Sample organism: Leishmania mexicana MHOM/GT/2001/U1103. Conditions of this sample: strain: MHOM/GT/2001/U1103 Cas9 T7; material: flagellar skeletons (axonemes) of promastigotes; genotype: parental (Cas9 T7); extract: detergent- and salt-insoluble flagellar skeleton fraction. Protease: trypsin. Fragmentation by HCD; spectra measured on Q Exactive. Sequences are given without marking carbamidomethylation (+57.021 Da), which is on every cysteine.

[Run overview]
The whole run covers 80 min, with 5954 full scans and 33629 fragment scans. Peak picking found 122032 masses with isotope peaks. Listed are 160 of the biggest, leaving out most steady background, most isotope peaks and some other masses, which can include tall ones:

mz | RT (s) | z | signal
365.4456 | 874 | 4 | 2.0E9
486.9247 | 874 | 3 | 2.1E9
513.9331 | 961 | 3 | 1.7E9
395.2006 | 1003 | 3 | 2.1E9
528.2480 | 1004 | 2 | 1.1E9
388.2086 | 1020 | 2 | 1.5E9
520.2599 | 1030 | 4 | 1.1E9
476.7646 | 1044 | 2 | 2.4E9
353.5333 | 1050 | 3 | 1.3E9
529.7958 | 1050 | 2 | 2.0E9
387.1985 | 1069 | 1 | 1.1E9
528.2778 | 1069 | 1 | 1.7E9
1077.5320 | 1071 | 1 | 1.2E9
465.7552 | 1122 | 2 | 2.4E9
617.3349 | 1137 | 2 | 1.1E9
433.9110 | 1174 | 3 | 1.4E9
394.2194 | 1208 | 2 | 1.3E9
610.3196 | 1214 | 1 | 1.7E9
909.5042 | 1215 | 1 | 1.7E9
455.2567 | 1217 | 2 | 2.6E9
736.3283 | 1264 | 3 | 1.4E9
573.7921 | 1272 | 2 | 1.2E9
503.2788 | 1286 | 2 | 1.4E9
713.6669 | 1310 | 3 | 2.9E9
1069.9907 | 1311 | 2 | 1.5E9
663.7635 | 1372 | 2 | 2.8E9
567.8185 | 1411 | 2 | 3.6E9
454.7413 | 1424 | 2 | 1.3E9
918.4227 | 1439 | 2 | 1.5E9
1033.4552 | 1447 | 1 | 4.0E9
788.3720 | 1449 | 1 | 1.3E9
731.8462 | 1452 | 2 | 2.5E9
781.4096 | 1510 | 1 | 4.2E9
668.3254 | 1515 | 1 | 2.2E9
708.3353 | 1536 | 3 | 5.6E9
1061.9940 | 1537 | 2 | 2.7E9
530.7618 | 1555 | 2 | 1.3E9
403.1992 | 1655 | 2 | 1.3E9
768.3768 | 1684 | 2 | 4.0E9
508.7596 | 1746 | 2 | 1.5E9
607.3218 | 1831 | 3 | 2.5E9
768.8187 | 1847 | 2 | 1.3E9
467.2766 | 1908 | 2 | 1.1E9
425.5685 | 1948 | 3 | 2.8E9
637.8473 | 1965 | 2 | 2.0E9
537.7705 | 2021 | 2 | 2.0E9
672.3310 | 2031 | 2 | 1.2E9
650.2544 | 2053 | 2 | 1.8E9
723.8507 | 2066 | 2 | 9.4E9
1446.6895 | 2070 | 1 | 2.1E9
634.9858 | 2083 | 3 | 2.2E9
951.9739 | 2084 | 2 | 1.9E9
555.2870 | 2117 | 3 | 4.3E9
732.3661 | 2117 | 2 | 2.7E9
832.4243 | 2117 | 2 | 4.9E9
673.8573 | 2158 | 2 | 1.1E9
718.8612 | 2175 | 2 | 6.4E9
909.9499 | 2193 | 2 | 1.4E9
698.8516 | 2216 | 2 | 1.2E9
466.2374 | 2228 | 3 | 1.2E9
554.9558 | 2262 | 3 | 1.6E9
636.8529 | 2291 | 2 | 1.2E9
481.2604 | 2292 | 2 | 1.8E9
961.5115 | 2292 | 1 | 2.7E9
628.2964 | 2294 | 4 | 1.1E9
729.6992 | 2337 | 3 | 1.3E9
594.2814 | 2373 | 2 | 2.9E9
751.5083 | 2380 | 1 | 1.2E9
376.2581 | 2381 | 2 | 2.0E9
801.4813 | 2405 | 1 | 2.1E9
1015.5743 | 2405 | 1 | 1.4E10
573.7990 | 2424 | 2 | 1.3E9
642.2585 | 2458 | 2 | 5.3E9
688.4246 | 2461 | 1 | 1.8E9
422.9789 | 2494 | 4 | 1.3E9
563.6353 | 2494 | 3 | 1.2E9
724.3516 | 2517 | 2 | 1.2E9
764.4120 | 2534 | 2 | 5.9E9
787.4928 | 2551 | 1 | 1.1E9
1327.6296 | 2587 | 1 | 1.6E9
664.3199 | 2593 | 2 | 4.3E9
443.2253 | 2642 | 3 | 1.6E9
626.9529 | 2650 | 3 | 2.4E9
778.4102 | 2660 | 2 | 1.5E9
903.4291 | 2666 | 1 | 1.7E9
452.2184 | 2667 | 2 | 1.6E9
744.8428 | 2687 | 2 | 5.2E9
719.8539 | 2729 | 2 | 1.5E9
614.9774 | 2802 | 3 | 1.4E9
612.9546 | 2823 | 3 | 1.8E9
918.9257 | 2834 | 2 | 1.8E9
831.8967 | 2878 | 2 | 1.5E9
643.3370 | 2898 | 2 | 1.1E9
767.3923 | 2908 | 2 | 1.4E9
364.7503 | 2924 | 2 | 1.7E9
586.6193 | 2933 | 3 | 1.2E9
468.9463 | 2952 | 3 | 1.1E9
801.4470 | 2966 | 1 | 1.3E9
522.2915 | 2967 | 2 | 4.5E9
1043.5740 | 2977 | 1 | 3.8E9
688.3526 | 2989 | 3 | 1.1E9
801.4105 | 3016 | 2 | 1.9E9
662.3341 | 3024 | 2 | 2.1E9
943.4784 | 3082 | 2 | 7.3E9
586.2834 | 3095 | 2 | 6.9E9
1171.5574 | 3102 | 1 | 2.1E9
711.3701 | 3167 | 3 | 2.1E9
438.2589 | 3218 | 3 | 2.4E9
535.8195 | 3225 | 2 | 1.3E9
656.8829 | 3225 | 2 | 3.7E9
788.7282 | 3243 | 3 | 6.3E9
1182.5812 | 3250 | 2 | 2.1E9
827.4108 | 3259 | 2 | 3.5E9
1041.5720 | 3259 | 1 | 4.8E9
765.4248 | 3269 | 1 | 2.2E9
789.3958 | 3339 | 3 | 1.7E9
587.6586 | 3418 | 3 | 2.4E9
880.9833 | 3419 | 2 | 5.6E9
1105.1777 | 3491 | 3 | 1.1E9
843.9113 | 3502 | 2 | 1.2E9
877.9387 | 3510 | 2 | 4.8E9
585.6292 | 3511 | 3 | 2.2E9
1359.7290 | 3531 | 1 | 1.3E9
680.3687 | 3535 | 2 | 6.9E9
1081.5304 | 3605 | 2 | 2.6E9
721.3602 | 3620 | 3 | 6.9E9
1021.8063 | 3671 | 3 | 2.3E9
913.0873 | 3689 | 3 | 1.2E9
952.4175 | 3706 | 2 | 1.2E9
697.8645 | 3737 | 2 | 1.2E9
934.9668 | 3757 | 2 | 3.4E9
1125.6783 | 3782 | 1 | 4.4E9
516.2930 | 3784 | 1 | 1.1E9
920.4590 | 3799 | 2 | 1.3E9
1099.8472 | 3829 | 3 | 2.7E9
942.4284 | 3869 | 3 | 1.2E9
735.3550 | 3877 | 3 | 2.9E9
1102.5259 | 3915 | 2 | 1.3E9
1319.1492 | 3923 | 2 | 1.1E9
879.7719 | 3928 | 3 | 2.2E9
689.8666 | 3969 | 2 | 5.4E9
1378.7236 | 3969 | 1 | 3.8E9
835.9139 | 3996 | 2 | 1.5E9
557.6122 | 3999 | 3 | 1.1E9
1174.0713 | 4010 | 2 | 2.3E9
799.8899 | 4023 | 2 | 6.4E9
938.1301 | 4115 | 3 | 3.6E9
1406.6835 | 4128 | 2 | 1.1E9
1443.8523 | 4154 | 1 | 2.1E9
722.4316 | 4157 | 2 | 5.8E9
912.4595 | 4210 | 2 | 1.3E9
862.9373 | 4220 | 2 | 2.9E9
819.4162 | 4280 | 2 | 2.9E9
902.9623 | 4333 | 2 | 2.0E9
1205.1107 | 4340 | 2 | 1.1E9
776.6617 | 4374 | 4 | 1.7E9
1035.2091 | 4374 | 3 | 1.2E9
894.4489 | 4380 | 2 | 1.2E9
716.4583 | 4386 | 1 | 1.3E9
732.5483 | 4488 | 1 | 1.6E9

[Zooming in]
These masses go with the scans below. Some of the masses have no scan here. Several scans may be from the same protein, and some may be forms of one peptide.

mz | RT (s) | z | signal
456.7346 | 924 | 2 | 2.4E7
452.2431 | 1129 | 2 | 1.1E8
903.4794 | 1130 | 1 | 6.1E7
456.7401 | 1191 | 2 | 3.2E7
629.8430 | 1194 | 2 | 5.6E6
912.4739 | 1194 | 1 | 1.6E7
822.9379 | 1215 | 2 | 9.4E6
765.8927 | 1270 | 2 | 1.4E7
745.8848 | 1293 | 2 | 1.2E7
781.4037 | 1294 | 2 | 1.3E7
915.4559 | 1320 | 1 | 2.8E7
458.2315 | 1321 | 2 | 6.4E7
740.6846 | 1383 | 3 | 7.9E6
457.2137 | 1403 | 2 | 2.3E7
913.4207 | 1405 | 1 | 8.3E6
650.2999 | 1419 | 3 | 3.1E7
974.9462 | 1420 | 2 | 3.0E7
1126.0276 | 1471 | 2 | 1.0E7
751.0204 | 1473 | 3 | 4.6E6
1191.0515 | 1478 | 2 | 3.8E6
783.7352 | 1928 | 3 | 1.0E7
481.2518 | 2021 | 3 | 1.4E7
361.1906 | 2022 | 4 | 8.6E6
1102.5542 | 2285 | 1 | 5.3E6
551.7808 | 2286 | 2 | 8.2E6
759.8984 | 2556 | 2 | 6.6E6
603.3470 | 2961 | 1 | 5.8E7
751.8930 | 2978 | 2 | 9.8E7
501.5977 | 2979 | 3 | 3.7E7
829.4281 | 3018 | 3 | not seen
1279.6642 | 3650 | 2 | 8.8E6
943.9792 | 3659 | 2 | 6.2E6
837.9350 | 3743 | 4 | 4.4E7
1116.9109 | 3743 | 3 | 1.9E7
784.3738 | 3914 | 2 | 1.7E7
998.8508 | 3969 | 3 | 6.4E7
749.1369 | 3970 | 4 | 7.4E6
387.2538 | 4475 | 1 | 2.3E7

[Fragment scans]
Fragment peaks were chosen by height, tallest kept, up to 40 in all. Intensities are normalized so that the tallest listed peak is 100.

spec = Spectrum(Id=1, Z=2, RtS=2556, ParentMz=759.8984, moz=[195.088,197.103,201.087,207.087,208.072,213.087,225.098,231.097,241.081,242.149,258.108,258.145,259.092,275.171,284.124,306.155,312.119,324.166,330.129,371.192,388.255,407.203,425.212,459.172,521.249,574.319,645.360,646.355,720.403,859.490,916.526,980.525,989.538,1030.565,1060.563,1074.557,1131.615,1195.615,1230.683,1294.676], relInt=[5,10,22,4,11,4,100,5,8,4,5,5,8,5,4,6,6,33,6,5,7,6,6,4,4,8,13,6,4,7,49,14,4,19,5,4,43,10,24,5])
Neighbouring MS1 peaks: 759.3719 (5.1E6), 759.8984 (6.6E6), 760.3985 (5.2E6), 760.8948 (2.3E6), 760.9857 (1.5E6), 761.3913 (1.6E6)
Labelled peaks: y6 at 720.403, y8 at 980.525, y10 at 1195.615, y11 at 1294.676, b2 at 225.098, b3 at 324.166, b4 at 425.212, y8-CH4SO at 916.526, y9-CH4SO at 1030.565, y10-CH4SO at 1131.615, y11-CH4SO at 1230.683, b2-H2O at 207.087, b3-H2O at 306.155, b4-H2O at 407.203, b5-H2O at 521.249, a2 at 197.103
Best hit: SHVTNPYATLM[Oxidation]LR (highly likely, 90%)
Source protein: Uncharacterized protein (LMXM_04_0050, E9AJY9)
Apparently also in the isolation window: AEEEAETLAGELQK [z=2] - b2 at 201.087, y2 at 275.171, b3 at 330.129, y3 at 388.255, b4 at 459.172, y5 at 574.319, y6 at 645.360, y8 at 859.490

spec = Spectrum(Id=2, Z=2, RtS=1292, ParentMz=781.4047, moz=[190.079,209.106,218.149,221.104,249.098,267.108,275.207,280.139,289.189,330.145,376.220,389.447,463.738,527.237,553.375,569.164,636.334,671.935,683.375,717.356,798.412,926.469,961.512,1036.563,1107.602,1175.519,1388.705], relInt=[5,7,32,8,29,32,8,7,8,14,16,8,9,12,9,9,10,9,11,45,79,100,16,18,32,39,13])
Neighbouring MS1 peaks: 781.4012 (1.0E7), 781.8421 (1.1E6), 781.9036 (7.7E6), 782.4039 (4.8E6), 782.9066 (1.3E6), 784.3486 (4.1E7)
Labelled peaks: y2 at 218.149, y3 at 289.189, y4 at 376.220, y6 at 636.334, b7 at 683.375, b8 at 798.412, b9 at 926.469, b9++ at 463.738
Best hit: AGTRPTVDQPYSAAK (highly likely, 90%)
Source protein: Uncharacterized protein (LMXM_04_0050, E9AJY9)

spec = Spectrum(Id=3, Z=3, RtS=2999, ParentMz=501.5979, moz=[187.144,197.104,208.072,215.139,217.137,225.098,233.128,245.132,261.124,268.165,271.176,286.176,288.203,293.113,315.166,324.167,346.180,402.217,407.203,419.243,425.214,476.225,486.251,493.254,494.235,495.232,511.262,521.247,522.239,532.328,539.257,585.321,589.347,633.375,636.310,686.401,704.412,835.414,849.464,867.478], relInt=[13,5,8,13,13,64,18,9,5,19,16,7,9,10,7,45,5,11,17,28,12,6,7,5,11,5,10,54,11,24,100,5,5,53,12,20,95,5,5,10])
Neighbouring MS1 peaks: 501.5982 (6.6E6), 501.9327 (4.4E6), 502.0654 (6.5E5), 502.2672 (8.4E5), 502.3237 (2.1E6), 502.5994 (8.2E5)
Compared with scan 1, this peptide measures about 16.01 Da lighter. The peaks in common include scan 1's b2, b3 and b4.
Labelled peaks: y2 at 288.203, y3 at 419.243, y4 at 532.328, y5 at 633.375, y6 at 704.412, y7 at 867.478, b2 at 225.098, b3 at 324.167, b4 at 425.214, b5 at 539.257, b6 at 636.310, y2-NH3 at 271.176, y3-NH3 at 402.217, y6-H2O at 686.401, y7-H2O at 849.464, b4-H2O at 407.203, b5-H2O at 521.247, b5-H2O++ at 261.124, a2 at 197.104, a5 at 511.262, internal TL-CO at 187.144, internal TL at 215.139, internal LM-CO at 217.137, internal LM at 245.132, internal ATL-H2O at 268.165, internal ATL at 286.176, internal VTN at 315.166, internal TLM at 346.180
Best hit: SHVTNPYATLMLR (almost certain, 99%)
Source protein: Uncharacterized protein (LMXM_04_0050, E9AJY9)

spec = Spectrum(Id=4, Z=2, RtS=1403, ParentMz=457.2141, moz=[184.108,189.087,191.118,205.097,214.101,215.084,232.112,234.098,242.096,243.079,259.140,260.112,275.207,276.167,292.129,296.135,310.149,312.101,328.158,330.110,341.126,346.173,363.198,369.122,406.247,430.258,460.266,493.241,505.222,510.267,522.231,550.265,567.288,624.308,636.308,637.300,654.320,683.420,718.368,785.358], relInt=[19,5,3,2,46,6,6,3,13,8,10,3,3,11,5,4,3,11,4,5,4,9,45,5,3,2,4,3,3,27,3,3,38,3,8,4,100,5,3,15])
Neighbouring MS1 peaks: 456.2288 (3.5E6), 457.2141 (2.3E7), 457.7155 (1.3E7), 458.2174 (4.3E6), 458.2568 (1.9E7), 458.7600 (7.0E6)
Labelled peaks: y2 at 276.167, y3 at 363.198, y4 at 510.267, y5 at 567.288, y6 at 654.320, y7 at 785.358, y2-NH3 at 259.140, y3-NH3 at 346.173, y4-NH3 at 493.241, y5-NH3 at 550.265, y6-H2O at 636.308, y6-NH3 at 637.300, b2-H2O at 242.096, b2-NH3 at 243.079, b3-NH3 at 330.110, a2 at 232.112, internal ST at 189.087, internal GF at 205.097, internal SGF at 292.129
Best hit: QMSGFSTR (almost certain, 99%)
Source protein: Uncharacterized protein (LMXM_04_0050, E9AJY9)

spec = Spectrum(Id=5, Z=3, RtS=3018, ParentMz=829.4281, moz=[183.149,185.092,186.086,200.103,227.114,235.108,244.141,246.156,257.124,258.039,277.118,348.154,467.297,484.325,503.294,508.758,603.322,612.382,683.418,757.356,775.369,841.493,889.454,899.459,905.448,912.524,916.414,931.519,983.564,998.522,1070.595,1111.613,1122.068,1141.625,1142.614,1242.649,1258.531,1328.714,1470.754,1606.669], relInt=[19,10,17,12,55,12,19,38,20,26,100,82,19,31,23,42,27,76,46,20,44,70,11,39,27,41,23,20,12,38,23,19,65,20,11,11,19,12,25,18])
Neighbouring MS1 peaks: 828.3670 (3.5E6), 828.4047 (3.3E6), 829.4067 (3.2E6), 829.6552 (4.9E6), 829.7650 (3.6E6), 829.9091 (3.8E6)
Labelled peaks: y2 at 246.156, y8++ at 508.758, y19++ at 1122.068, b2 at 244.141, b8 at 899.459, b9 at 998.522, b10 at 1111.613, b11 at 1242.649, b13 at 1470.754, y6-NH3 at 757.356, b2-NH3 at 227.114, b16-NH3++ at 905.448
Best hit: SRPLTQSEVIMIDEINEREAR (highly likely, 90%)
Source protein: Uncharacterized protein (LMXM_04_0050, E9AJY9)

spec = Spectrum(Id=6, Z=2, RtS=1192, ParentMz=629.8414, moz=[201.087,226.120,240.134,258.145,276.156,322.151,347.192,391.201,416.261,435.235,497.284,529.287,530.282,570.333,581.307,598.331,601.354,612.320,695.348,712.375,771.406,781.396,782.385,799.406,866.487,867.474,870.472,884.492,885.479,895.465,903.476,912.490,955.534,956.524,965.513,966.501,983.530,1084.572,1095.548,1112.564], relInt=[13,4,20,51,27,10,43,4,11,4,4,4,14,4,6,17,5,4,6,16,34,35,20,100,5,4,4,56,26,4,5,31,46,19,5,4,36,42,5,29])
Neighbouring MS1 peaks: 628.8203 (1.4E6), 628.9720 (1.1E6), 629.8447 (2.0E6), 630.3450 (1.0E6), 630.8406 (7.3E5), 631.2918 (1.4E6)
Labelled peaks: y2 at 276.156, y3 at 347.192, y8 at 903.476, b5 at 598.331, b6 at 712.375, b7 at 799.406, b8 at 912.490, b9 at 983.530, b10 at 1112.564, y2-H2O at 258.145, y5-NH3 at 530.282, b5-NH3 at 581.307, b6-NH3 at 695.348, b7-H2O at 781.396, b7-NH3 at 782.385, b7-H2O++ at 391.201, b8-NH3 at 895.465, b9-H2O at 965.513, b9-NH3 at 966.501, b10-NH3 at 1095.548, a5 at 570.333, a7 at 771.406, a8 at 884.492, a9 at 955.534, a10 at 1084.572, internal AE at 201.087
Best hit: QARLENSIAEK (almost certain, 99%)
Source protein: Uncharacterized protein (LMXM_04_0050, E9AJY9)

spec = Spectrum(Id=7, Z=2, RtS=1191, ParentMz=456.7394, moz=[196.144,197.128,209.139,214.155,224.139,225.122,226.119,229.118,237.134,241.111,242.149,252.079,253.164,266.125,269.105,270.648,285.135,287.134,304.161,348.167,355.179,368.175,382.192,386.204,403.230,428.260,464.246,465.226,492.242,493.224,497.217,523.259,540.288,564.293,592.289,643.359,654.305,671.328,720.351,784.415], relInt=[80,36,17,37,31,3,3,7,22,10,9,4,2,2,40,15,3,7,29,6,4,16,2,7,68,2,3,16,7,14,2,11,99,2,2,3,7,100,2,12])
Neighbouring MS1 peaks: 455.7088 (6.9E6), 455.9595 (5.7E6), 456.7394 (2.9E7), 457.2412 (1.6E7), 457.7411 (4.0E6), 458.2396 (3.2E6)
Labelled peaks: y2 at 304.161, y3 at 403.230, y4 at 540.288, y4++ at 270.648, y5 at 671.328, y6 at 784.415, b2 at 242.149, y2-NH3 at 287.134, y3-NH3 at 386.204, y4-NH3 at 523.259, y5-NH3 at 654.305, b2-H2O at 224.139, b2-NH3 at 225.122, b3-H2O at 355.179, b4-H2O at 492.242, b4-NH3 at 493.224, b5-NH3 at 592.289, b6-H2O at 720.351, a2 at 214.155, internal HV-CO at 209.139, internal VE at 229.118, internal HV at 237.134, internal MH-CO at 241.111, internal MH at 269.105, internal MHV at 368.175, internal LMH at 382.192, internal MHVE at 497.217
Best hit: QLMHVER (almost certain, 99%)
Source protein: Uncharacterized protein (LMXM_04_0050, E9AJY9)

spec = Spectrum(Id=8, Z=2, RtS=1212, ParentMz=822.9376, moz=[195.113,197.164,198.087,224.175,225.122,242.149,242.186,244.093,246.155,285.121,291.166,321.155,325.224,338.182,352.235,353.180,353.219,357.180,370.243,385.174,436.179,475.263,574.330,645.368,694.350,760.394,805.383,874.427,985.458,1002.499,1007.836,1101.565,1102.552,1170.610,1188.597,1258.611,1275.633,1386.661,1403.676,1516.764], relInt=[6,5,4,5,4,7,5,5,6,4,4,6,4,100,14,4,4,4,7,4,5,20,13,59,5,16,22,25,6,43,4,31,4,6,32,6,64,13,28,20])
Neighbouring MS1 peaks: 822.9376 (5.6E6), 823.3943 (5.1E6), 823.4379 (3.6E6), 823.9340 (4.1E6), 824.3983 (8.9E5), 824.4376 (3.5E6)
Labelled peaks: y2 at 246.155, y4 at 475.263, y5 at 574.330, y6 at 645.368, y7 at 760.394, y8 at 874.427, y9 at 1002.499, y10 at 1101.565, y11 at 1188.597, y12 at 1275.633, y13 at 1403.676, y14 at 1516.764, b2 at 242.186, b3 at 370.243, b11 at 1170.610, y9-NH3 at 985.458, y12-NH3 at 1258.611, y13-NH3 at 1386.661, b2-H2O at 224.175, b3-H2O at 352.235, b3-NH3 at 353.219, internal LQ at 242.149
Best hit: KLQSSVQNDAVTQAR (almost certain, 99%)
Source protein: Nuclear segregation protein (LMXM_31_0020, E9B2C2)

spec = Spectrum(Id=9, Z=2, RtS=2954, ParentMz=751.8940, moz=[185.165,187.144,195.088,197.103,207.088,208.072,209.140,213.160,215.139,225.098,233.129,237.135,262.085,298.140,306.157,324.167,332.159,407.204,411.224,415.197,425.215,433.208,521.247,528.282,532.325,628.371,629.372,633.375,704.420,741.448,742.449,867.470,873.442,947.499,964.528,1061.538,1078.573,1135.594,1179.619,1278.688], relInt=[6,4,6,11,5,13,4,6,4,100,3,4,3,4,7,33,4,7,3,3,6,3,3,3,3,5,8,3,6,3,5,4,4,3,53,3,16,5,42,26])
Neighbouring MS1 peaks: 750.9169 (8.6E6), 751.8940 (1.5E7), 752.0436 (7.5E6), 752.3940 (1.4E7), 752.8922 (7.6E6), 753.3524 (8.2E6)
Same neutral mass as scan 3, at another charge. Shared peaks include that scan's b2, b3, b4, y4, y5 and y7.
Labelled peaks: y4 at 532.325, y5 at 633.375, y7 at 867.470, y8 at 964.528, y9 at 1078.573, y10 at 1179.619, y11 at 1278.688, b2 at 225.098, b3 at 324.167, b4 at 425.215, y8-NH3 at 947.499, y9-NH3 at 1061.538, b2-H2O at 207.088, b3-H2O at 306.157, b4-H2O at 407.204, b5-H2O at 521.247, a2 at 197.103, internal TL-CO at 187.144, internal HV-CO at 209.140, internal TL at 215.139, internal HV at 237.135, internal PYA at 332.159, internal PYAT at 433.208
Best hit: SHVTNPYATLMLR (almost certain, 99%)
Source protein: Uncharacterized protein (LMXM_04_0050, E9AJY9)

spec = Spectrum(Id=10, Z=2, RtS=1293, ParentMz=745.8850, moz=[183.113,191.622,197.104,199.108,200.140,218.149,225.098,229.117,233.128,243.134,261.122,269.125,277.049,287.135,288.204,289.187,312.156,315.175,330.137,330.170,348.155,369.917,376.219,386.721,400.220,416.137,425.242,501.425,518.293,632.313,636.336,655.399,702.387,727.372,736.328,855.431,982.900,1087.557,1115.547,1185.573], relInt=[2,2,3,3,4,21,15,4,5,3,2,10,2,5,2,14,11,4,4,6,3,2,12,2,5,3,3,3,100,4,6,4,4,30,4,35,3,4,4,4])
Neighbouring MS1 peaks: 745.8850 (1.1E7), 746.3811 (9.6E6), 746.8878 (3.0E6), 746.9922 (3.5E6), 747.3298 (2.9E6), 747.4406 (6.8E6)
Against scan 2, the neutral mass is about 71.04 Da lighter. The two peak together, so the shorter may have broken off the longer in the ion source. Shared peaks include that scan's y2, y3, y4 and y6. Moved by the same mass: that scan's b8 to 727.372 (b7 here), b9 to 855.431 (b8 here).
Labelled peaks: y2 at 218.149, y3 at 289.187, y4 at 376.219, y6 at 636.336, b3 at 315.175, b7 at 727.372, b8 at 855.431, b10 at 1115.547, y2-H2O at 200.140, a10 at 1087.557, internal PYS at 348.155
Best hit: GTRPTVDQPYSAAK (highly likely, 90%)
Source protein: Uncharacterized protein (LMXM_04_0050, E9AJY9)

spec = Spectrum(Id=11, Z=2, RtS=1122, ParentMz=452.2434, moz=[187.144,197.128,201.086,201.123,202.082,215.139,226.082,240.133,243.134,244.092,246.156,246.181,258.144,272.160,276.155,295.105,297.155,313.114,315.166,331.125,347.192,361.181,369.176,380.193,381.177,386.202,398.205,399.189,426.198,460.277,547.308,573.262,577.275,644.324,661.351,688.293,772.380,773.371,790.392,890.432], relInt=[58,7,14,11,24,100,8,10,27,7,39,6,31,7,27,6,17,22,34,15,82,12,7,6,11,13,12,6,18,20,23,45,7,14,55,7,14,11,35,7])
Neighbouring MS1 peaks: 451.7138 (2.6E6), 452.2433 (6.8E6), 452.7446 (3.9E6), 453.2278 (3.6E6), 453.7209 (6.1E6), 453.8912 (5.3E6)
Relative to scan 6, the neutral mass is about 355.20 Da lighter. Recurring here: that scan's y2 and y3. Moved by the same mass: scan 6's b5 to 243.134 (b2 here).
Labelled peaks: y2 at 276.155, y3 at 347.192, y4 at 460.277, y5 at 547.308, y6 at 661.351, y7 at 790.392, b2 at 243.134, y2-H2O at 258.144, y6-NH3 at 644.324, y7-H2O at 772.380, y7-NH3 at 773.371, b4-H2O at 426.198, a2 at 215.139, internal AE at 201.086, internal SI at 201.123, internal NS at 202.082, internal EN-H2O at 226.082, internal EN at 244.092, internal SIA at 272.160, internal NSI-H2O at 297.155, internal ENS-H2O at 313.114, internal NSI at 315.166, internal ENS at 331.125, internal NSIA at 386.202
Best hit: LENSIAEK (almost certain, 99%)
Source protein: Uncharacterized protein (LMXM_04_0050, E9AJY9)

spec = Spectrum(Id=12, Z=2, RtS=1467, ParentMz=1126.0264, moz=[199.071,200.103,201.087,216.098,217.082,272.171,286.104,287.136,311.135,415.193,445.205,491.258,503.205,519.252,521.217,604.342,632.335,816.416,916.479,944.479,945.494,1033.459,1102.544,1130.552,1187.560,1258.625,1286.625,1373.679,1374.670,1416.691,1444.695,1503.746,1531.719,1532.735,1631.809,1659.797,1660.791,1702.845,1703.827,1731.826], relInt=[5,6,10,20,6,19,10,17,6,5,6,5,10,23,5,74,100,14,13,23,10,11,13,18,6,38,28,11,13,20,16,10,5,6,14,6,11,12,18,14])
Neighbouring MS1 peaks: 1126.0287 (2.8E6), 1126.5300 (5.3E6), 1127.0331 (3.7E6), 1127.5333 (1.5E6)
Labelled peaks: y5 at 521.217, b5 at 519.252, b6 at 632.335, b8 at 816.416, b9 at 944.479, b11 at 1130.552, b12 at 1187.560, b13 at 1286.625, b14 at 1373.679, b15 at 1444.695, b16 at 1531.719, b17 at 1659.797, y2-H2O at 201.087, y5-H2O at 503.205, b4-NH3 at 415.193, a5 at 491.258, a6 at 604.342, a9 at 916.479, a11 at 1102.544, internal SE-H2O at 199.071, internal QA at 200.103, internal SQ at 216.098, internal SE at 217.082, internal ASQ at 287.136, b16 13C at 1532.735, b17 13C at 1660.791
Best hit: RTSSSLPSQGEGVSASQAQSSEA (almost certain, 99%)
Source protein: Uncharacterized protein (LMXM_04_0050, E9AJY9)

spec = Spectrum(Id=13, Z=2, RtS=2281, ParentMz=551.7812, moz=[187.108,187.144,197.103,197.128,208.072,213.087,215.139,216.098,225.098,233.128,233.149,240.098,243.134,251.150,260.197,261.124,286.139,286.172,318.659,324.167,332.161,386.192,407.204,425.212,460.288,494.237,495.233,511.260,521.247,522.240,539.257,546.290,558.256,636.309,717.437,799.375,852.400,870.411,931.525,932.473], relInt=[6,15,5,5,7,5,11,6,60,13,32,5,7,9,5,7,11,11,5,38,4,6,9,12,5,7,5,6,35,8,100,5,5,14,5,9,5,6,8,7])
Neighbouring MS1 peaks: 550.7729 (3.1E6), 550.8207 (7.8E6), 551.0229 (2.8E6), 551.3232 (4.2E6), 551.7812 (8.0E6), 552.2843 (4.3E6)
Against scan 3, this peptide measures about 400.22 Da lighter. Shared peaks include that scan's b2, b3, b4, b5 and b6. Shifted by that mass: scan 3's y5 to 233.149 (y2 here).
Labelled peaks: y2 at 233.149, b2 at 225.098, b3 at 324.167, b4 at 425.212, b5 at 539.257, b6 at 636.309, b6++ at 318.659, b7 at 799.375, b8 at 870.411, y2-H2O at 215.139, y5-H2O at 546.290, b4-H2O at 407.204, b5-H2O at 521.247, b5-H2O++ at 261.124, b8-H2O at 852.400, a2 at 197.103, a5 at 511.260, internal TN at 216.098, internal PYA at 332.161
Best hit: SHVTNPYATL (almost certain, 99%)
Source protein: Uncharacterized protein (LMXM_04_0050, E9AJY9)

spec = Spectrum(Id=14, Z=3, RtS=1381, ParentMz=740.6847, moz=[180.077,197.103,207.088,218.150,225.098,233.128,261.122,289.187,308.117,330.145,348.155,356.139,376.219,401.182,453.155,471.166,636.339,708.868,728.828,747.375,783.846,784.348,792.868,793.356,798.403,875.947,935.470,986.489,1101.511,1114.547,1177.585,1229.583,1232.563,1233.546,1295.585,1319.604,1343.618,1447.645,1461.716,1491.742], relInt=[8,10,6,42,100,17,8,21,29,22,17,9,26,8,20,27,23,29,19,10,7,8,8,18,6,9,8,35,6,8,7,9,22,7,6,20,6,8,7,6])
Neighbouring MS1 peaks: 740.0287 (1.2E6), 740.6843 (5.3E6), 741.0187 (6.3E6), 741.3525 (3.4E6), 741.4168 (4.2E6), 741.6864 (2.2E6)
Labelled peaks: y2 at 218.150, y3 at 289.187, y4 at 376.219, y6 at 636.339, b2 at 225.098, b3 at 356.139, b4 at 471.166, b14++ at 728.828, b2-H2O at 207.088, b4-H2O at 453.155, b15-H2O++ at 783.846, b15-NH3++ at 784.348, a2 at 197.103, internal PY-CO at 233.128, internal PY at 261.122, internal PYS-H2O at 330.145, internal PYS at 348.155
Best hit: HSMN[Deamidated]TSAGTRPTVDQPYSAAK (less likely, 35%)
Source protein: Uncharacterized protein (LMXM_04_0050, E9AJY9), if the peptide is right

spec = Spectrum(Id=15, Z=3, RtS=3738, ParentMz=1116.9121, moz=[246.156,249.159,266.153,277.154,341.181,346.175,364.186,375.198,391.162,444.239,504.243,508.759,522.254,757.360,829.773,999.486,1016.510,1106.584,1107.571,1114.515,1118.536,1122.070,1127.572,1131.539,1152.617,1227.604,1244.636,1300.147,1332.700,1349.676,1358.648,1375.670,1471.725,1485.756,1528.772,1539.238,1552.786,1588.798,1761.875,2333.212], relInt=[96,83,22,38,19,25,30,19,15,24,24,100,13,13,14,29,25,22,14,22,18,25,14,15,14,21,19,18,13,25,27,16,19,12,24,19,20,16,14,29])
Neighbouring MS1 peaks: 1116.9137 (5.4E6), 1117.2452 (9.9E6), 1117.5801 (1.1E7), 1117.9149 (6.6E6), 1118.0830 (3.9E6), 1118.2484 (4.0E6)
Relative to scan 5, the neutral mass is about 862.45 Da heavier. Shared peaks include scan 5's y2, y8++ and y19++. Moved by the same mass: that scan's b2 to 1106.584 (b10 here), b13 to 2333.212 (b21 here).
Labelled peaks: y2 at 246.156, y3 at 375.198, y4++ at 266.153, y7++ at 444.239, y8 at 1016.510, y8++ at 508.759, y9 at 1131.539, y11 at 1375.670, y19++ at 1122.070, b2 at 277.154, b3 at 364.186, b5 at 522.254, b10 at 1106.584, b21 at 2333.212, y6-NH3 at 757.360, y8-NH3 at 999.486, y9-NH3 at 1114.515, y10-NH3 at 1227.604, y11-NH3 at 1358.648, y12-NH3 at 1471.725, b3-H2O at 346.175, b5-H2O at 504.243, a2 at 249.159
Best hit: IYSASIVESRPLTQSEVIMIDEINEREAR (highly likely, 90%)
Source protein: Uncharacterized protein (LMXM_04_0050, E9AJY9)

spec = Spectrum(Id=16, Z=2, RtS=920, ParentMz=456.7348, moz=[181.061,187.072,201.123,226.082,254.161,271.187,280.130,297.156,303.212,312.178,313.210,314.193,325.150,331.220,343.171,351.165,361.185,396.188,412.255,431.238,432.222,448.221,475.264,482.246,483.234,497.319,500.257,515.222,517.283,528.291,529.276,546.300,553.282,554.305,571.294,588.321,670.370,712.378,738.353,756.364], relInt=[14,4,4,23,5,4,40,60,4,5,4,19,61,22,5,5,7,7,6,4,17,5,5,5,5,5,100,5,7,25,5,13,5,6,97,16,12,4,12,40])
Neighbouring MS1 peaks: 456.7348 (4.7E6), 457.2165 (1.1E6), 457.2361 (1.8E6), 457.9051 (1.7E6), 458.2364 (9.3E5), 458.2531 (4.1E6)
Labelled peaks: y2 at 331.220, y4 at 517.283, y5 at 588.321, b2 at 226.082, b3 at 325.150, b4 at 396.188, b7 at 738.353, y2-H2O at 313.210, y2-NH3 at 314.193, y4-NH3 at 500.257, y5-NH3 at 571.294, a3 at 297.156, parent-NH3++ at 448.221, internal GE at 187.072, internal GER at 343.171
Best hit: [Gln->pyro-Glu]-QNVAGERR (almost certain, 99%)
Source protein: Uncharacterized protein (LMXM_04_0050, E9AJY9)

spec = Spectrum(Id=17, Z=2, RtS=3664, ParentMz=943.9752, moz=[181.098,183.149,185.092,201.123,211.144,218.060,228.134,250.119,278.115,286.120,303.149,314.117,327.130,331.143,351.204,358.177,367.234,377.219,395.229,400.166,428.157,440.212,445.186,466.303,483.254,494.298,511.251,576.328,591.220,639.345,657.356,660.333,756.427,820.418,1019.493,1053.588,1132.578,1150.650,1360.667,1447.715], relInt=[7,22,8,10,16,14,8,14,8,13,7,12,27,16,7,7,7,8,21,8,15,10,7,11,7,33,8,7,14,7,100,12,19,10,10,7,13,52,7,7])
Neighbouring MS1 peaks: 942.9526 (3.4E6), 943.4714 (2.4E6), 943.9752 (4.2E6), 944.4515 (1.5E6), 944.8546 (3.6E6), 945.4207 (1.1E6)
Labelled peaks: y7 at 657.356, y8 at 756.427, y11 at 1053.588, y12 at 1150.650, b2 at 218.060, b3 at 331.143, b4 at 445.186, y2-NH3 at 201.123, y7-H2O at 639.345, b4-NH3 at 428.157, b5-NH3 at 591.220, a3 at 303.149, internal IN at 228.134, internal NY-CO at 250.119, internal NY at 278.115, internal PGGD at 327.130, internal PPTV at 395.229, internal PGGDL at 440.212, internal PPTVV at 494.298, internal PGGDLA at 511.251
Best hit: CGINYQPPTVVPGGDLAK picked at isotope +1 (highly likely, 90%)
Source protein: Tubulin alpha chain (LMXM_13_0280, E9AP62)

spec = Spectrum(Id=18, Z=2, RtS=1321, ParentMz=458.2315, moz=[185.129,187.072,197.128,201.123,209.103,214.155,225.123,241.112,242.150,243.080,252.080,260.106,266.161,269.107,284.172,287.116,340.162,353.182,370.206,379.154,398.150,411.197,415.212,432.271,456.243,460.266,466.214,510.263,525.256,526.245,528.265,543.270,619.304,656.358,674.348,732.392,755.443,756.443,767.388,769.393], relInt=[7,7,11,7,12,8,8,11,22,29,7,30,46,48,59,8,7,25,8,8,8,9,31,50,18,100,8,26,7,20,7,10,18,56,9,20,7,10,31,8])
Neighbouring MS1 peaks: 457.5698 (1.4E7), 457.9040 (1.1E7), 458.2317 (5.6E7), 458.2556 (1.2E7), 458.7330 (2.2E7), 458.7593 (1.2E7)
Labelled peaks: y2 at 284.172, y3 at 415.212, y4 at 543.270, y5 at 656.358, b2 at 260.106, y2-H2O at 266.161, y4-NH3 at 526.245, y6-NH3 at 767.388, b2-NH3 at 243.080, internal QLQ at 370.206
Best hit: MQLQMHK (almost certain, 99%)
Source protein: Uncharacterized protein (LMXM_04_0050, E9AJY9)

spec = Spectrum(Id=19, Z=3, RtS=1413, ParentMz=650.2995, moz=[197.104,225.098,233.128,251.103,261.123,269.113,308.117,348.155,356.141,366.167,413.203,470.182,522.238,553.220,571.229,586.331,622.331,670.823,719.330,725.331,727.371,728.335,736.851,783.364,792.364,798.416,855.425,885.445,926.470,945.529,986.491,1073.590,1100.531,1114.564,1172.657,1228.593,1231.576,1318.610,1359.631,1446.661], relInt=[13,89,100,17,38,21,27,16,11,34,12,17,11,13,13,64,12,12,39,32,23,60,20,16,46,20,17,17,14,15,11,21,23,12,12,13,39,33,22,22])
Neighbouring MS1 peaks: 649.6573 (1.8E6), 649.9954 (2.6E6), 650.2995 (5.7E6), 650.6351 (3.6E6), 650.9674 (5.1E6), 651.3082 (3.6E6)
Labelled peaks: y2 at 269.113, y3 at 366.167, b2 at 225.098, b3 at 356.141, b4 at 470.182, b5 at 571.229, b10++ at 522.238, b13++ at 670.823, b14++ at 728.335, b15++ at 792.364, y2-H2O at 251.103, y3-H2O at 348.155, b5-H2O at 553.220, b14-H2O++ at 719.330, b15-H2O++ at 783.364, a2 at 197.104, internal PY-CO at 233.128, internal PY at 261.123, internal PTVD at 413.203
Best hit: HSMNTSAGTRPTVDQPYS (almost certain, 99%)
Source protein: Uncharacterized protein (LMXM_04_0050, E9AJY9)

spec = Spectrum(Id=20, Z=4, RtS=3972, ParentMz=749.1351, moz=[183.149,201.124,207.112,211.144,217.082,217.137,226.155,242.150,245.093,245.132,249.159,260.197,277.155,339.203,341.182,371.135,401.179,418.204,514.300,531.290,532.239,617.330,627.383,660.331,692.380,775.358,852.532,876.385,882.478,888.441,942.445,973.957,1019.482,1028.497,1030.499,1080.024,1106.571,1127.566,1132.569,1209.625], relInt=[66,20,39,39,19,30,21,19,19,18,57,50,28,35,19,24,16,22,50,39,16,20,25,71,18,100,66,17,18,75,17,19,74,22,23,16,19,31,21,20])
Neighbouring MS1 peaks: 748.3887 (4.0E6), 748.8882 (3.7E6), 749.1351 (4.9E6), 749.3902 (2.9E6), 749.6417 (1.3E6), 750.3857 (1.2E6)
Labelled peaks: y3 at 418.204, y4 at 531.290, y5 at 660.331, y6 at 775.358, y7 at 888.441, y8 at 1019.482, y9 at 1132.569, b2 at 277.155, y3-NH3 at 401.179, b6-H2O at 617.330, a2 at 249.159, internal PL-CO at 183.149, internal SI at 201.124, internal PL at 211.144, internal ES at 217.082, internal IM-CO at 217.137, internal IM at 245.132
Best hit: IYSASIVESRPLTQSEVIMIDEINER picked at isotope +1 (about even, 50%) or IYSASIVESRPLTQ[Deamidated]SEVIMIDEINER (about even, 40%)
A deamidated peptide is hard to tell from a heavier isotope of the unmodified one.
Source protein: Uncharacterized protein (LMXM_04_0050, E9AJY9)

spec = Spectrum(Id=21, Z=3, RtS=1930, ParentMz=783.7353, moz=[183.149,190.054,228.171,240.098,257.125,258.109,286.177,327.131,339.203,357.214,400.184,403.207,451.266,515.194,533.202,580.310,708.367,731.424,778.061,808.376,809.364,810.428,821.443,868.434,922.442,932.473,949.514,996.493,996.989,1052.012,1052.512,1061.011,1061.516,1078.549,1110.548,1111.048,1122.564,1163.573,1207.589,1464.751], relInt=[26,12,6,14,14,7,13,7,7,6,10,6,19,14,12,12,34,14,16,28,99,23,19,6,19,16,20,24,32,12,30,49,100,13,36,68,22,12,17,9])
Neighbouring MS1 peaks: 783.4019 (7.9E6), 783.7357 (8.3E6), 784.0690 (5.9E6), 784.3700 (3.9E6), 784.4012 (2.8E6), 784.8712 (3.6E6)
Labelled peaks: -
Best hit: no reliable match

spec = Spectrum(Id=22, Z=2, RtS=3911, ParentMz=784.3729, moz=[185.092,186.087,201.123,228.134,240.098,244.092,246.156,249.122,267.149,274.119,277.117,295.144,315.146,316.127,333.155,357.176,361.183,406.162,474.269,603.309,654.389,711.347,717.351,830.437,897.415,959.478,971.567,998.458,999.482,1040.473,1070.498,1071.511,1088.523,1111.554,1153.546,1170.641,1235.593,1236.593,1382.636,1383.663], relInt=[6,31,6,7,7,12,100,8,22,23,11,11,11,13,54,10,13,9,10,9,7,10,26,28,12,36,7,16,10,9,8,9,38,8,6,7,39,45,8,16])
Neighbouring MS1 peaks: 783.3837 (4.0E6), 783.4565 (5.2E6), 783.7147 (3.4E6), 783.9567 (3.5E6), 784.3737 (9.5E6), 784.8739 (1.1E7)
Labelled peaks: y2 at 246.156, y3 at 361.183, y4 at 474.269, y5 at 603.309, y6 at 717.351, y7 at 830.437, y8 at 959.478, y9 at 1088.523, y10 at 1235.593, b2 at 186.087, b3 at 333.155, b3-H2O at 315.146, b3-NH3 at 316.127, internal LN at 228.134, internal NE at 244.092, internal FE-CO at 249.122, internal FF-CO at 267.149, internal FE at 277.117, internal FF at 295.144, internal ELN at 357.176, internal FEE at 406.162, y10 13C at 1236.593
Best hit: NAFFEELNEIDAR (almost certain, 99%)
Source protein: Nuclear segregation protein (LMXM_31_0020, E9B2C2)

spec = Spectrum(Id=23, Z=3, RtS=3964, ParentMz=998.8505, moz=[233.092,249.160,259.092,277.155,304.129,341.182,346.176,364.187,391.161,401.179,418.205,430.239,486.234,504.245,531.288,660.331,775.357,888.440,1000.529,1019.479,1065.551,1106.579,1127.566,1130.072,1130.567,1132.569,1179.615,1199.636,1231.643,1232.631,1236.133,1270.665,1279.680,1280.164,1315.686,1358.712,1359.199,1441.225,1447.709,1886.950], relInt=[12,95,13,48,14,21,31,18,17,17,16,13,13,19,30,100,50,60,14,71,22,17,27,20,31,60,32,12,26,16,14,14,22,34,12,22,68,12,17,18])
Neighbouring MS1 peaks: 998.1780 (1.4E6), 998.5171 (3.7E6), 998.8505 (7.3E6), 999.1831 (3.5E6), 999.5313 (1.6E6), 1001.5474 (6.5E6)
Labelled peaks: y3 at 418.205, y4 at 531.288, y5 at 660.331, y6 at 775.357, y7 at 888.440, y8 at 1019.479, y9 at 1132.569, y10 at 1231.643, y12 at 1447.709, y16 at 1886.950, y18++ at 1065.551, y19++ at 1130.072, y20++ at 1179.615, y21++ at 1236.133, y22++ at 1279.680, y24++ at 1358.712, b2 at 277.155, b3 at 364.187, b10 at 1106.579, y3-NH3 at 401.179, y22-H2O++ at 1270.665, b3-H2O at 346.176, b5-H2O at 504.245, a2 at 249.160, y19++ 13C at 1130.567
Best hit: IYSASIVESRPLTQSEVIMIDEINER picked at isotope +2 (almost certain, 99%)
Source protein: Uncharacterized protein (LMXM_04_0050, E9AJY9)

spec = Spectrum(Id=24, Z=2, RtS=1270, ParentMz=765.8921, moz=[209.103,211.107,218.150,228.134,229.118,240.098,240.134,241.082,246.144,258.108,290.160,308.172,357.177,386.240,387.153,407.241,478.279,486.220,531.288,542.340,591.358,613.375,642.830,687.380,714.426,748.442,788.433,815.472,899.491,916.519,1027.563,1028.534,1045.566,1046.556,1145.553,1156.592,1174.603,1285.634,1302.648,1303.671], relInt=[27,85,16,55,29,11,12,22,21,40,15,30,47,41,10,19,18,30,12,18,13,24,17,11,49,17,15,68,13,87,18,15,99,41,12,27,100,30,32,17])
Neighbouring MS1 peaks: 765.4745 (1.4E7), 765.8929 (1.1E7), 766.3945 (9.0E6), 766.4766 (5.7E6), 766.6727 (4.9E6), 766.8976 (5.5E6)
Labelled peaks: y2 at 218.150, y4 at 386.240, y5 at 542.340, y6 at 613.375, y7 at 714.426, y8 at 815.472, y9 at 916.519, y10 at 1045.566, y11 at 1174.603, b2 at 229.118, b3 at 357.177, b4 at 486.220, b10 at 1145.553, y9-NH3 at 899.491, y10-NH3 at 1028.534, y11-H2O at 1156.592, y12-NH3 at 1285.634, y12-H2O++ at 642.830, b2-H2O at 211.107, internal VQ at 228.134, internal QE-H2O at 240.098, internal PAA at 240.134, internal QE at 258.108, internal QEE at 387.153
Best hit: [Acetyl]-SVQEETTTARPAAK (almost certain, 99%)
Source protein: Nuclear segregation protein (LMXM_31_0020, E9B2C2)

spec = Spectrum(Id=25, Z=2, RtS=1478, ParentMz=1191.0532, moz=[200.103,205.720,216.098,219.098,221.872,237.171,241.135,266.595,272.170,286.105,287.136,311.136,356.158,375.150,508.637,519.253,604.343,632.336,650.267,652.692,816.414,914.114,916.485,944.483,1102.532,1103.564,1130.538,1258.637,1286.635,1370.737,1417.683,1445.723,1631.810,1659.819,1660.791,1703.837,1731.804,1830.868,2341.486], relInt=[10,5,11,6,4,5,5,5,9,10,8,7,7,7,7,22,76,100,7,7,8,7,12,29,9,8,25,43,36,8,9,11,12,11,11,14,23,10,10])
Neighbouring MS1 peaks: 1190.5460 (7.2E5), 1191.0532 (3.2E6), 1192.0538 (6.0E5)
Labelled peaks: y2 at 219.098, y6 at 650.267, b5 at 519.253, b6 at 632.336, b8 at 816.414, b9 at 944.483, b11 at 1130.538, b13 at 1286.635, b17 at 1659.819, a6 at 604.343, a9 at 916.485, a13 at 1258.637, a17 at 1631.810, internal ASQ at 287.136, internal SSEA at 375.150
Best hit: RTSSSLPSQGEGVSASQAQSSEAE picked at isotope +1 (more likely than not, 80%) or RTSSSLPSQGEGVSASQ[Deamidated]AQSSEAE (less likely, 10%)
A deamidated peptide is hard to tell from a heavier isotope of the unmodified one.
Source protein: Uncharacterized protein (LMXM_04_0050, E9AJY9)

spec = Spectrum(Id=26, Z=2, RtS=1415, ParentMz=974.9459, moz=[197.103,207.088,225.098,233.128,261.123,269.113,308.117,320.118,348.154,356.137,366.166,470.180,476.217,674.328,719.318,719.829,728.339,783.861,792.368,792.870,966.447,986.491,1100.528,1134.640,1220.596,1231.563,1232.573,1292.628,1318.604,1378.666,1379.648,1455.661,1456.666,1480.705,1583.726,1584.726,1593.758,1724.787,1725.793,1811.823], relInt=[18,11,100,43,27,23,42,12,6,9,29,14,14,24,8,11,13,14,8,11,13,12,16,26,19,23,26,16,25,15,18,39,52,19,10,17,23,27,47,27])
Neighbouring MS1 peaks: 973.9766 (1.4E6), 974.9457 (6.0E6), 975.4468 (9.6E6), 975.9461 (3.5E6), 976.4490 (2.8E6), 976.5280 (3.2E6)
Same neutral mass as scan 19, at another charge and at about the same time. The peaks in common include scan 19's b2, b3, b4, b14++, b15++, y2 and y3.
Labelled peaks: y2 at 269.113, y3 at 366.166, y11 at 1220.596, y13 at 1378.666, y15 at 1593.758, y16 at 1724.787, y17 at 1811.823, b2 at 225.098, b3 at 356.137, b4 at 470.180, b14 at 1455.661, b14++ at 728.339, b15 at 1583.726, b15++ at 792.368, y3-H2O at 348.154, y4-H2O at 476.217, b2-H2O at 207.088, b14-H2O++ at 719.318, b14-NH3++ at 719.829, b15-NH3++ at 783.861, a2 at 197.103, parent-NH3++ at 966.447, internal PY-CO at 233.128, internal PY at 261.123, b15++ 13C at 792.870, b14 13C at 1456.666, b15 13C at 1584.726, y16 13C at 1725.793
Best hit: HSMNTSAGTRPTVDQPYS (almost certain, 99%)
Source protein: Uncharacterized protein (LMXM_04_0050, E9AJY9)

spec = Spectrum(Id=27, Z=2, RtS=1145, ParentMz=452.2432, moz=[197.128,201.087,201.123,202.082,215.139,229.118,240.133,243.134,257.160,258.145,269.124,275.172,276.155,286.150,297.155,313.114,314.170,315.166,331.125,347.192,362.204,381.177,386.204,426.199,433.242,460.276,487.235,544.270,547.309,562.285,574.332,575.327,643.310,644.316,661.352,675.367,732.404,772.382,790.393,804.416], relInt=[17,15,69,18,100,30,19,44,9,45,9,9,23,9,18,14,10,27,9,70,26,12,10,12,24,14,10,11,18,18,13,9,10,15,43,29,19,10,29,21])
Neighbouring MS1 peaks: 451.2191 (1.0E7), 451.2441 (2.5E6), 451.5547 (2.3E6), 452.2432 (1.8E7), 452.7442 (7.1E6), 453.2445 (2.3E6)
Same precursor as scan 11 and at about the same time. Shared peaks include scan 11's b2, y2, y3, y4, y5, y6 and y7.
Labelled peaks: y2 at 276.155, y3 at 347.192, y4 at 460.276, y5 at 547.309, y6 at 661.352, y7 at 790.393, b2 at 243.134, y2-H2O at 258.145, y7-H2O at 772.382, b4-H2O at 426.199, a2 at 215.139, internal AE at 201.087, internal SI at 201.123, internal NS at 202.082, internal NSI-H2O at 297.155, internal ENS-H2O at 313.114, internal IAE at 314.170, internal NSI at 315.166, internal ENS at 331.125, internal NSIA at 386.204
Best hit: LENSIAEK (almost certain, 99%)
Source protein: Uncharacterized protein (LMXM_04_0050, E9AJY9)

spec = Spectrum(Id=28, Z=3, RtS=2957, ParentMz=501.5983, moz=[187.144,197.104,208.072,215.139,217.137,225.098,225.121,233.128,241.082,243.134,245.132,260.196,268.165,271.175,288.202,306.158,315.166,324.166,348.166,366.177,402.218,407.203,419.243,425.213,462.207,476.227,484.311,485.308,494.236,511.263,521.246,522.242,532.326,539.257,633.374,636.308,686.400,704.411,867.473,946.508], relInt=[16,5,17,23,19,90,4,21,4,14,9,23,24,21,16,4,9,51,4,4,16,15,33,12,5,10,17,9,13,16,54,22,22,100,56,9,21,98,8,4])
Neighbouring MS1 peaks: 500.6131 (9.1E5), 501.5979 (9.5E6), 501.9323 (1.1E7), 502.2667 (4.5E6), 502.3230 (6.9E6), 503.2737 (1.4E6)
The same neutral mass as scan 9, at another charge and at about the same time. Recurring here: scan 9's b2, b3, b4, y4, y5 and y7.
Labelled peaks: y2 at 288.202, y3 at 419.243, y4 at 532.326, y5 at 633.374, y6 at 704.411, y7 at 867.473, b2 at 225.098, b3 at 324.166, b4 at 425.213, b5 at 539.257, b6 at 636.308, y2-NH3 at 271.175, y3-NH3 at 402.218, y6-H2O at 686.400, y8-H2O at 946.508, b3-H2O at 306.158, b4-H2O at 407.203, b5-H2O at 521.246, a2 at 197.104, a5 at 511.263, internal TL-CO at 187.144, internal TL at 215.139, internal LM-CO at 217.137, internal LM at 245.132, internal VTN at 315.166
Best hit: SHVTNPYATLMLR (almost certain, 99%)
Source protein: Uncharacterized protein (LMXM_04_0050, E9AJY9)

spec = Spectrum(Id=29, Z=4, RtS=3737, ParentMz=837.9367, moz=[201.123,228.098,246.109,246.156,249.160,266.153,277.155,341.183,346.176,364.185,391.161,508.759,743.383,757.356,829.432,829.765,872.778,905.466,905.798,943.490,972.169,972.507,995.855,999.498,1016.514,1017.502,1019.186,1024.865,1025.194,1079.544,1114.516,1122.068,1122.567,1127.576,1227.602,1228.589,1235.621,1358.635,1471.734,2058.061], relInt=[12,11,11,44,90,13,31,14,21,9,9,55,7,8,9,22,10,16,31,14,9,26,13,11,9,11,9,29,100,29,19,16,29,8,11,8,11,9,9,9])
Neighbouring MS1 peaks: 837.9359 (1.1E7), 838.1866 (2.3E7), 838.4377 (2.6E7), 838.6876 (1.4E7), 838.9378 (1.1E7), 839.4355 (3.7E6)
Same neutral mass as scan 15, in a different charge state and at about the same time. Recurring here: that scan's b2, b3, y2, y4++, y8, y8++ and y19++.
Labelled peaks: y2 at 246.156, y4++ at 266.153, y8 at 1016.514, y8++ at 508.759, y19++ at 1122.068, y21+++ at 829.432, y23+++ at 905.466, y25+++ at 972.169, y26+++ at 995.855, y27+++ at 1024.865, b2 at 277.155, b3 at 364.185, y6-NH3 at 757.356, y8-NH3 at 999.498, y9-NH3 at 1114.516, y10-NH3 at 1227.602, y11-NH3 at 1358.635, y12-NH3 at 1471.734, b3-H2O at 346.176, a2 at 249.160, internal SI at 201.123, internal SAS-H2O at 228.098, internal SAS at 246.109, y21+++ 13C at 829.765, y23+++ 13C at 905.798, y25+++ 13C at 972.507, y27+++ 13C at 1025.194, y19++ 13C at 1122.567
Best hit: IYSASIVESRPLTQSEVIMIDEINEREAR (highly likely, 90%)
Source protein: Uncharacterized protein (LMXM_04_0050, E9AJY9)

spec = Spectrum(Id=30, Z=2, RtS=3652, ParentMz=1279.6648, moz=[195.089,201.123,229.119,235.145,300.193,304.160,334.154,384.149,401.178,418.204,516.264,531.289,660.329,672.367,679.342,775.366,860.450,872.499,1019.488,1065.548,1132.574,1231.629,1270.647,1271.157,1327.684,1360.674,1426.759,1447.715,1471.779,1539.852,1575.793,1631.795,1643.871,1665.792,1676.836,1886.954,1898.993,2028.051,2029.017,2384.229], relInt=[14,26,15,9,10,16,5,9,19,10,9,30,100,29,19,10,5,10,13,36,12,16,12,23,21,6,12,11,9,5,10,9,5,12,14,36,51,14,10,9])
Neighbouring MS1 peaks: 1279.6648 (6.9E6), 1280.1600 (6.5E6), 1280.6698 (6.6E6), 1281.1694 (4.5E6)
Labelled peaks: y2 at 304.160, y3 at 418.204, y4 at 531.289, y5 at 660.329, y6 at 775.366, y8 at 1019.488, y9 at 1132.574, y10 at 1231.629, y11 at 1360.674, y12 at 1447.715, y13 at 1575.793, y14 at 1676.836, y16 at 1886.954, y18++ at 1065.548, b2 at 201.123, b3 at 300.193, b5 at 516.264, b6 at 672.367, b12 at 1327.684, b13 at 1426.759, b14 at 1539.852, b17 at 1898.993, b18 at 2028.051, b21 at 2384.229, y3-NH3 at 401.178, parent-H2O++ at 1270.647, parent-NH3++ at 1271.157, internal VE at 229.119
Best hit: SIVESRPLTQSEVIMIDEINER (almost certain, 99%)
Source protein: Uncharacterized protein (LMXM_04_0050, E9AJY9)

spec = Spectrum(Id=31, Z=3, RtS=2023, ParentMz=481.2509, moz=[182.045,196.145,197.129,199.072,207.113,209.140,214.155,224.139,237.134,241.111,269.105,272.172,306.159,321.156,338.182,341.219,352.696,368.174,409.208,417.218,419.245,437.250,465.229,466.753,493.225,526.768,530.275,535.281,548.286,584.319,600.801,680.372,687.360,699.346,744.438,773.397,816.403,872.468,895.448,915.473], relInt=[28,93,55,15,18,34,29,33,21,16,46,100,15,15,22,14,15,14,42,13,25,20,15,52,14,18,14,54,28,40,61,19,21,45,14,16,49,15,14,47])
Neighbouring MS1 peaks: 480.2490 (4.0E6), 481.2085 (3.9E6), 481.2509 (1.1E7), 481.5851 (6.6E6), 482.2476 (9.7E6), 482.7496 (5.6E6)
Labelled peaks: y2 at 306.159, y3 at 419.245, y4 at 548.286, y5++ at 352.696, y6++ at 417.218, y7++ at 466.753, y8++ at 535.281, y9++ at 600.801, y4-H2O at 530.275, y5-NH3 at 687.360, y6-NH3 at 816.403, y7-NH3 at 915.473, y8-NH3++ at 526.768, b2-H2O at 224.139, b4-NH3 at 493.225, a2 at 214.155, internal MHV at 368.174
Best hit: QLMHVERELMR (almost certain, 99%)
Source protein: Uncharacterized protein (LMXM_04_0050, E9AJY9)

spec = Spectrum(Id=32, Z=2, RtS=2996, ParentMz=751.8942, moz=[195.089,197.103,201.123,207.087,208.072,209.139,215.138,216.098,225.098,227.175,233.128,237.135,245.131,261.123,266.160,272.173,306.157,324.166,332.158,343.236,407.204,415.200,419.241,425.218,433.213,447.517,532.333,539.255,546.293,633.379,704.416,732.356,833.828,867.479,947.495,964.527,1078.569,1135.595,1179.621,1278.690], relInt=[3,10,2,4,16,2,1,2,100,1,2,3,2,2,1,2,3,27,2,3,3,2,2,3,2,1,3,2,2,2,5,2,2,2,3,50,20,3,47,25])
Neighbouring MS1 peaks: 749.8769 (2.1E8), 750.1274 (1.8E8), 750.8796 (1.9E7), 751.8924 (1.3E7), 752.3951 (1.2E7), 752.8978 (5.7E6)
Same precursor as scan 9. Recurring here: that scan's b4, y4, y5, y7, y8, y9, y10 and y11.
Labelled peaks: y3 at 419.241, y4 at 532.333, y5 at 633.379, y6 at 704.416, y7 at 867.479, y8 at 964.527, y9 at 1078.569, y10 at 1179.621, y11 at 1278.690, b2 at 225.098, b3 at 324.166, b4 at 425.218, b5 at 539.255, y8-NH3 at 947.495, b2-H2O at 207.087, b3-H2O at 306.157, b4-H2O at 407.204, a2 at 197.103, internal VT at 201.123, internal HV-CO at 209.139, internal TL at 215.138, internal TN at 216.098, internal PY-CO at 233.128, internal HV at 237.135, internal LM at 245.131, internal PY at 261.123, internal PYATL at 546.293
Best hit: SHVTNPYATLMLR (almost certain, 99%)
Source protein: Uncharacterized protein (LMXM_04_0050, E9AJY9)

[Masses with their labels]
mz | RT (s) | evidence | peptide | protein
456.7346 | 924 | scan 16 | [Gln->pyro-Glu]-QNVAGERR | Uncharacterized protein (E9AJY9)
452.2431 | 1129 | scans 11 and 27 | LENSIAEK | Uncharacterized protein (E9AJY9)
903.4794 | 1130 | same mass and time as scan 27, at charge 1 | LENSIAEK | Uncharacterized protein (E9AJY9)
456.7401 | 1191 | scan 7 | QLMHVER | Uncharacterized protein (E9AJY9)
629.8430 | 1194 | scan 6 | QARLENSIAEK | Uncharacterized protein (E9AJY9)
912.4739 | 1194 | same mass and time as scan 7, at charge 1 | QLMHVER | Uncharacterized protein (E9AJY9)
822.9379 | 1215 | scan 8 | KLQSSVQNDAVTQAR | Nuclear segregation protein (E9B2C2)
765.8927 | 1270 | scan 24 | [Acetyl]-SVQEETTTARPAAK | Nuclear segregation protein (E9B2C2)
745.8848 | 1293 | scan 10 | GTRPTVDQPYSAAK | Uncharacterized protein (E9AJY9)
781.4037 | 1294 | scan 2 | AGTRPTVDQPYSAAK | Uncharacterized protein (E9AJY9)
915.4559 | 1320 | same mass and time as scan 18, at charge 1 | MQLQMHK | Uncharacterized protein (E9AJY9)
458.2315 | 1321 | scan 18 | MQLQMHK | Uncharacterized protein (E9AJY9)
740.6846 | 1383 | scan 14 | HSMN[Deamidated]TSAGTRPTVDQPYSAAK (only a guess) | Uncharacterized protein (E9AJY9), if the peptide is right
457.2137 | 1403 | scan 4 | QMSGFSTR | Uncharacterized protein (E9AJY9)
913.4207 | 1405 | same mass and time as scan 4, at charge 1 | QMSGFSTR | Uncharacterized protein (E9AJY9)
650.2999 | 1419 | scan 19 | HSMNTSAGTRPTVDQPYS | Uncharacterized protein (E9AJY9)
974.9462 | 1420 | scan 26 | HSMNTSAGTRPTVDQPYS | Uncharacterized protein (E9AJY9)
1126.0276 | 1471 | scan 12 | RTSSSLPSQGEGVSASQAQSSEA | Uncharacterized protein (E9AJY9)
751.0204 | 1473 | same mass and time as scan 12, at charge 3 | RTSSSLPSQGEGVSASQAQSSEA | Uncharacterized protein (E9AJY9)
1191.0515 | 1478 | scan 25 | RTSSSLPSQGEGVSASQAQSSEAE picked at isotope +1 (uncertain) | Uncharacterized protein (E9AJY9)
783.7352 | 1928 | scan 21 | unknown | -
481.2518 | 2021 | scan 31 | QLMHVERELMR | Uncharacterized protein (E9AJY9)
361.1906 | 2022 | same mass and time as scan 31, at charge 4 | QLMHVERELMR | Uncharacterized protein (E9AJY9)
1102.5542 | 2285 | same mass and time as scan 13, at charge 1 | SHVTNPYATL | Uncharacterized protein (E9AJY9)
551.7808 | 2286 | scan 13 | SHVTNPYATL | Uncharacterized protein (E9AJY9)
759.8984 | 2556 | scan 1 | SHVTNPYATLM[Oxidation]LR | Uncharacterized protein (E9AJY9)
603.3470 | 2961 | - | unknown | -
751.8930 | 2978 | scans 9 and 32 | SHVTNPYATLMLR | Uncharacterized protein (E9AJY9)
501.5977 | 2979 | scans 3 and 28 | SHVTNPYATLMLR | Uncharacterized protein (E9AJY9)
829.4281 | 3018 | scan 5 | SRPLTQSEVIMIDEINEREAR | Uncharacterized protein (E9AJY9)
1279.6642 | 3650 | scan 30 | SIVESRPLTQSEVIMIDEINER | Uncharacterized protein (E9AJY9)
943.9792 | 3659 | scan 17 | CGINYQPPTVVPGGDLAK picked at isotope +1 | Tubulin alpha chain (E9AP62)
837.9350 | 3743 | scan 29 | IYSASIVESRPLTQSEVIMIDEINEREAR | Uncharacterized protein (E9AJY9)
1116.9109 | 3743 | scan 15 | IYSASIVESRPLTQSEVIMIDEINEREAR | Uncharacterized protein (E9AJY9)
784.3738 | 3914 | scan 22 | NAFFEELNEIDAR | Nuclear segregation protein (E9B2C2)
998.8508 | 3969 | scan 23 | IYSASIVESRPLTQSEVIMIDEINER picked at isotope +2 | Uncharacterized protein (E9AJY9)
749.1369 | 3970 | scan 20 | IYSASIVESRPLTQSEVIMIDEINER picked at isotope +1 (uncertain) | Uncharacterized protein (E9AJY9)
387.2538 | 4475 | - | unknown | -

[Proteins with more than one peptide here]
- Scans 1, 2, 3, 4, 5, 6, 7, 9, 10, 11, 12, 13, 15, 16, 18, 19, 20, 23, 25, 26, 27, 28, 29, 30, 31 and 32: 18 peptides of Uncharacterized protein (LMXM_04_0050, E9AJY9). These scans cover residues 346-395, 411-421, 439-445, 451-458, 466-476 and 480-524 of its 524 residues. Scan 14 may belong here too.
- Scans 8, 22 and 24: 3 peptides of Nuclear segregation protein (LMXM_31_0020, E9B2C2). These scans cover residues 2-15, 54-68 and 73-85 of its 494 residues.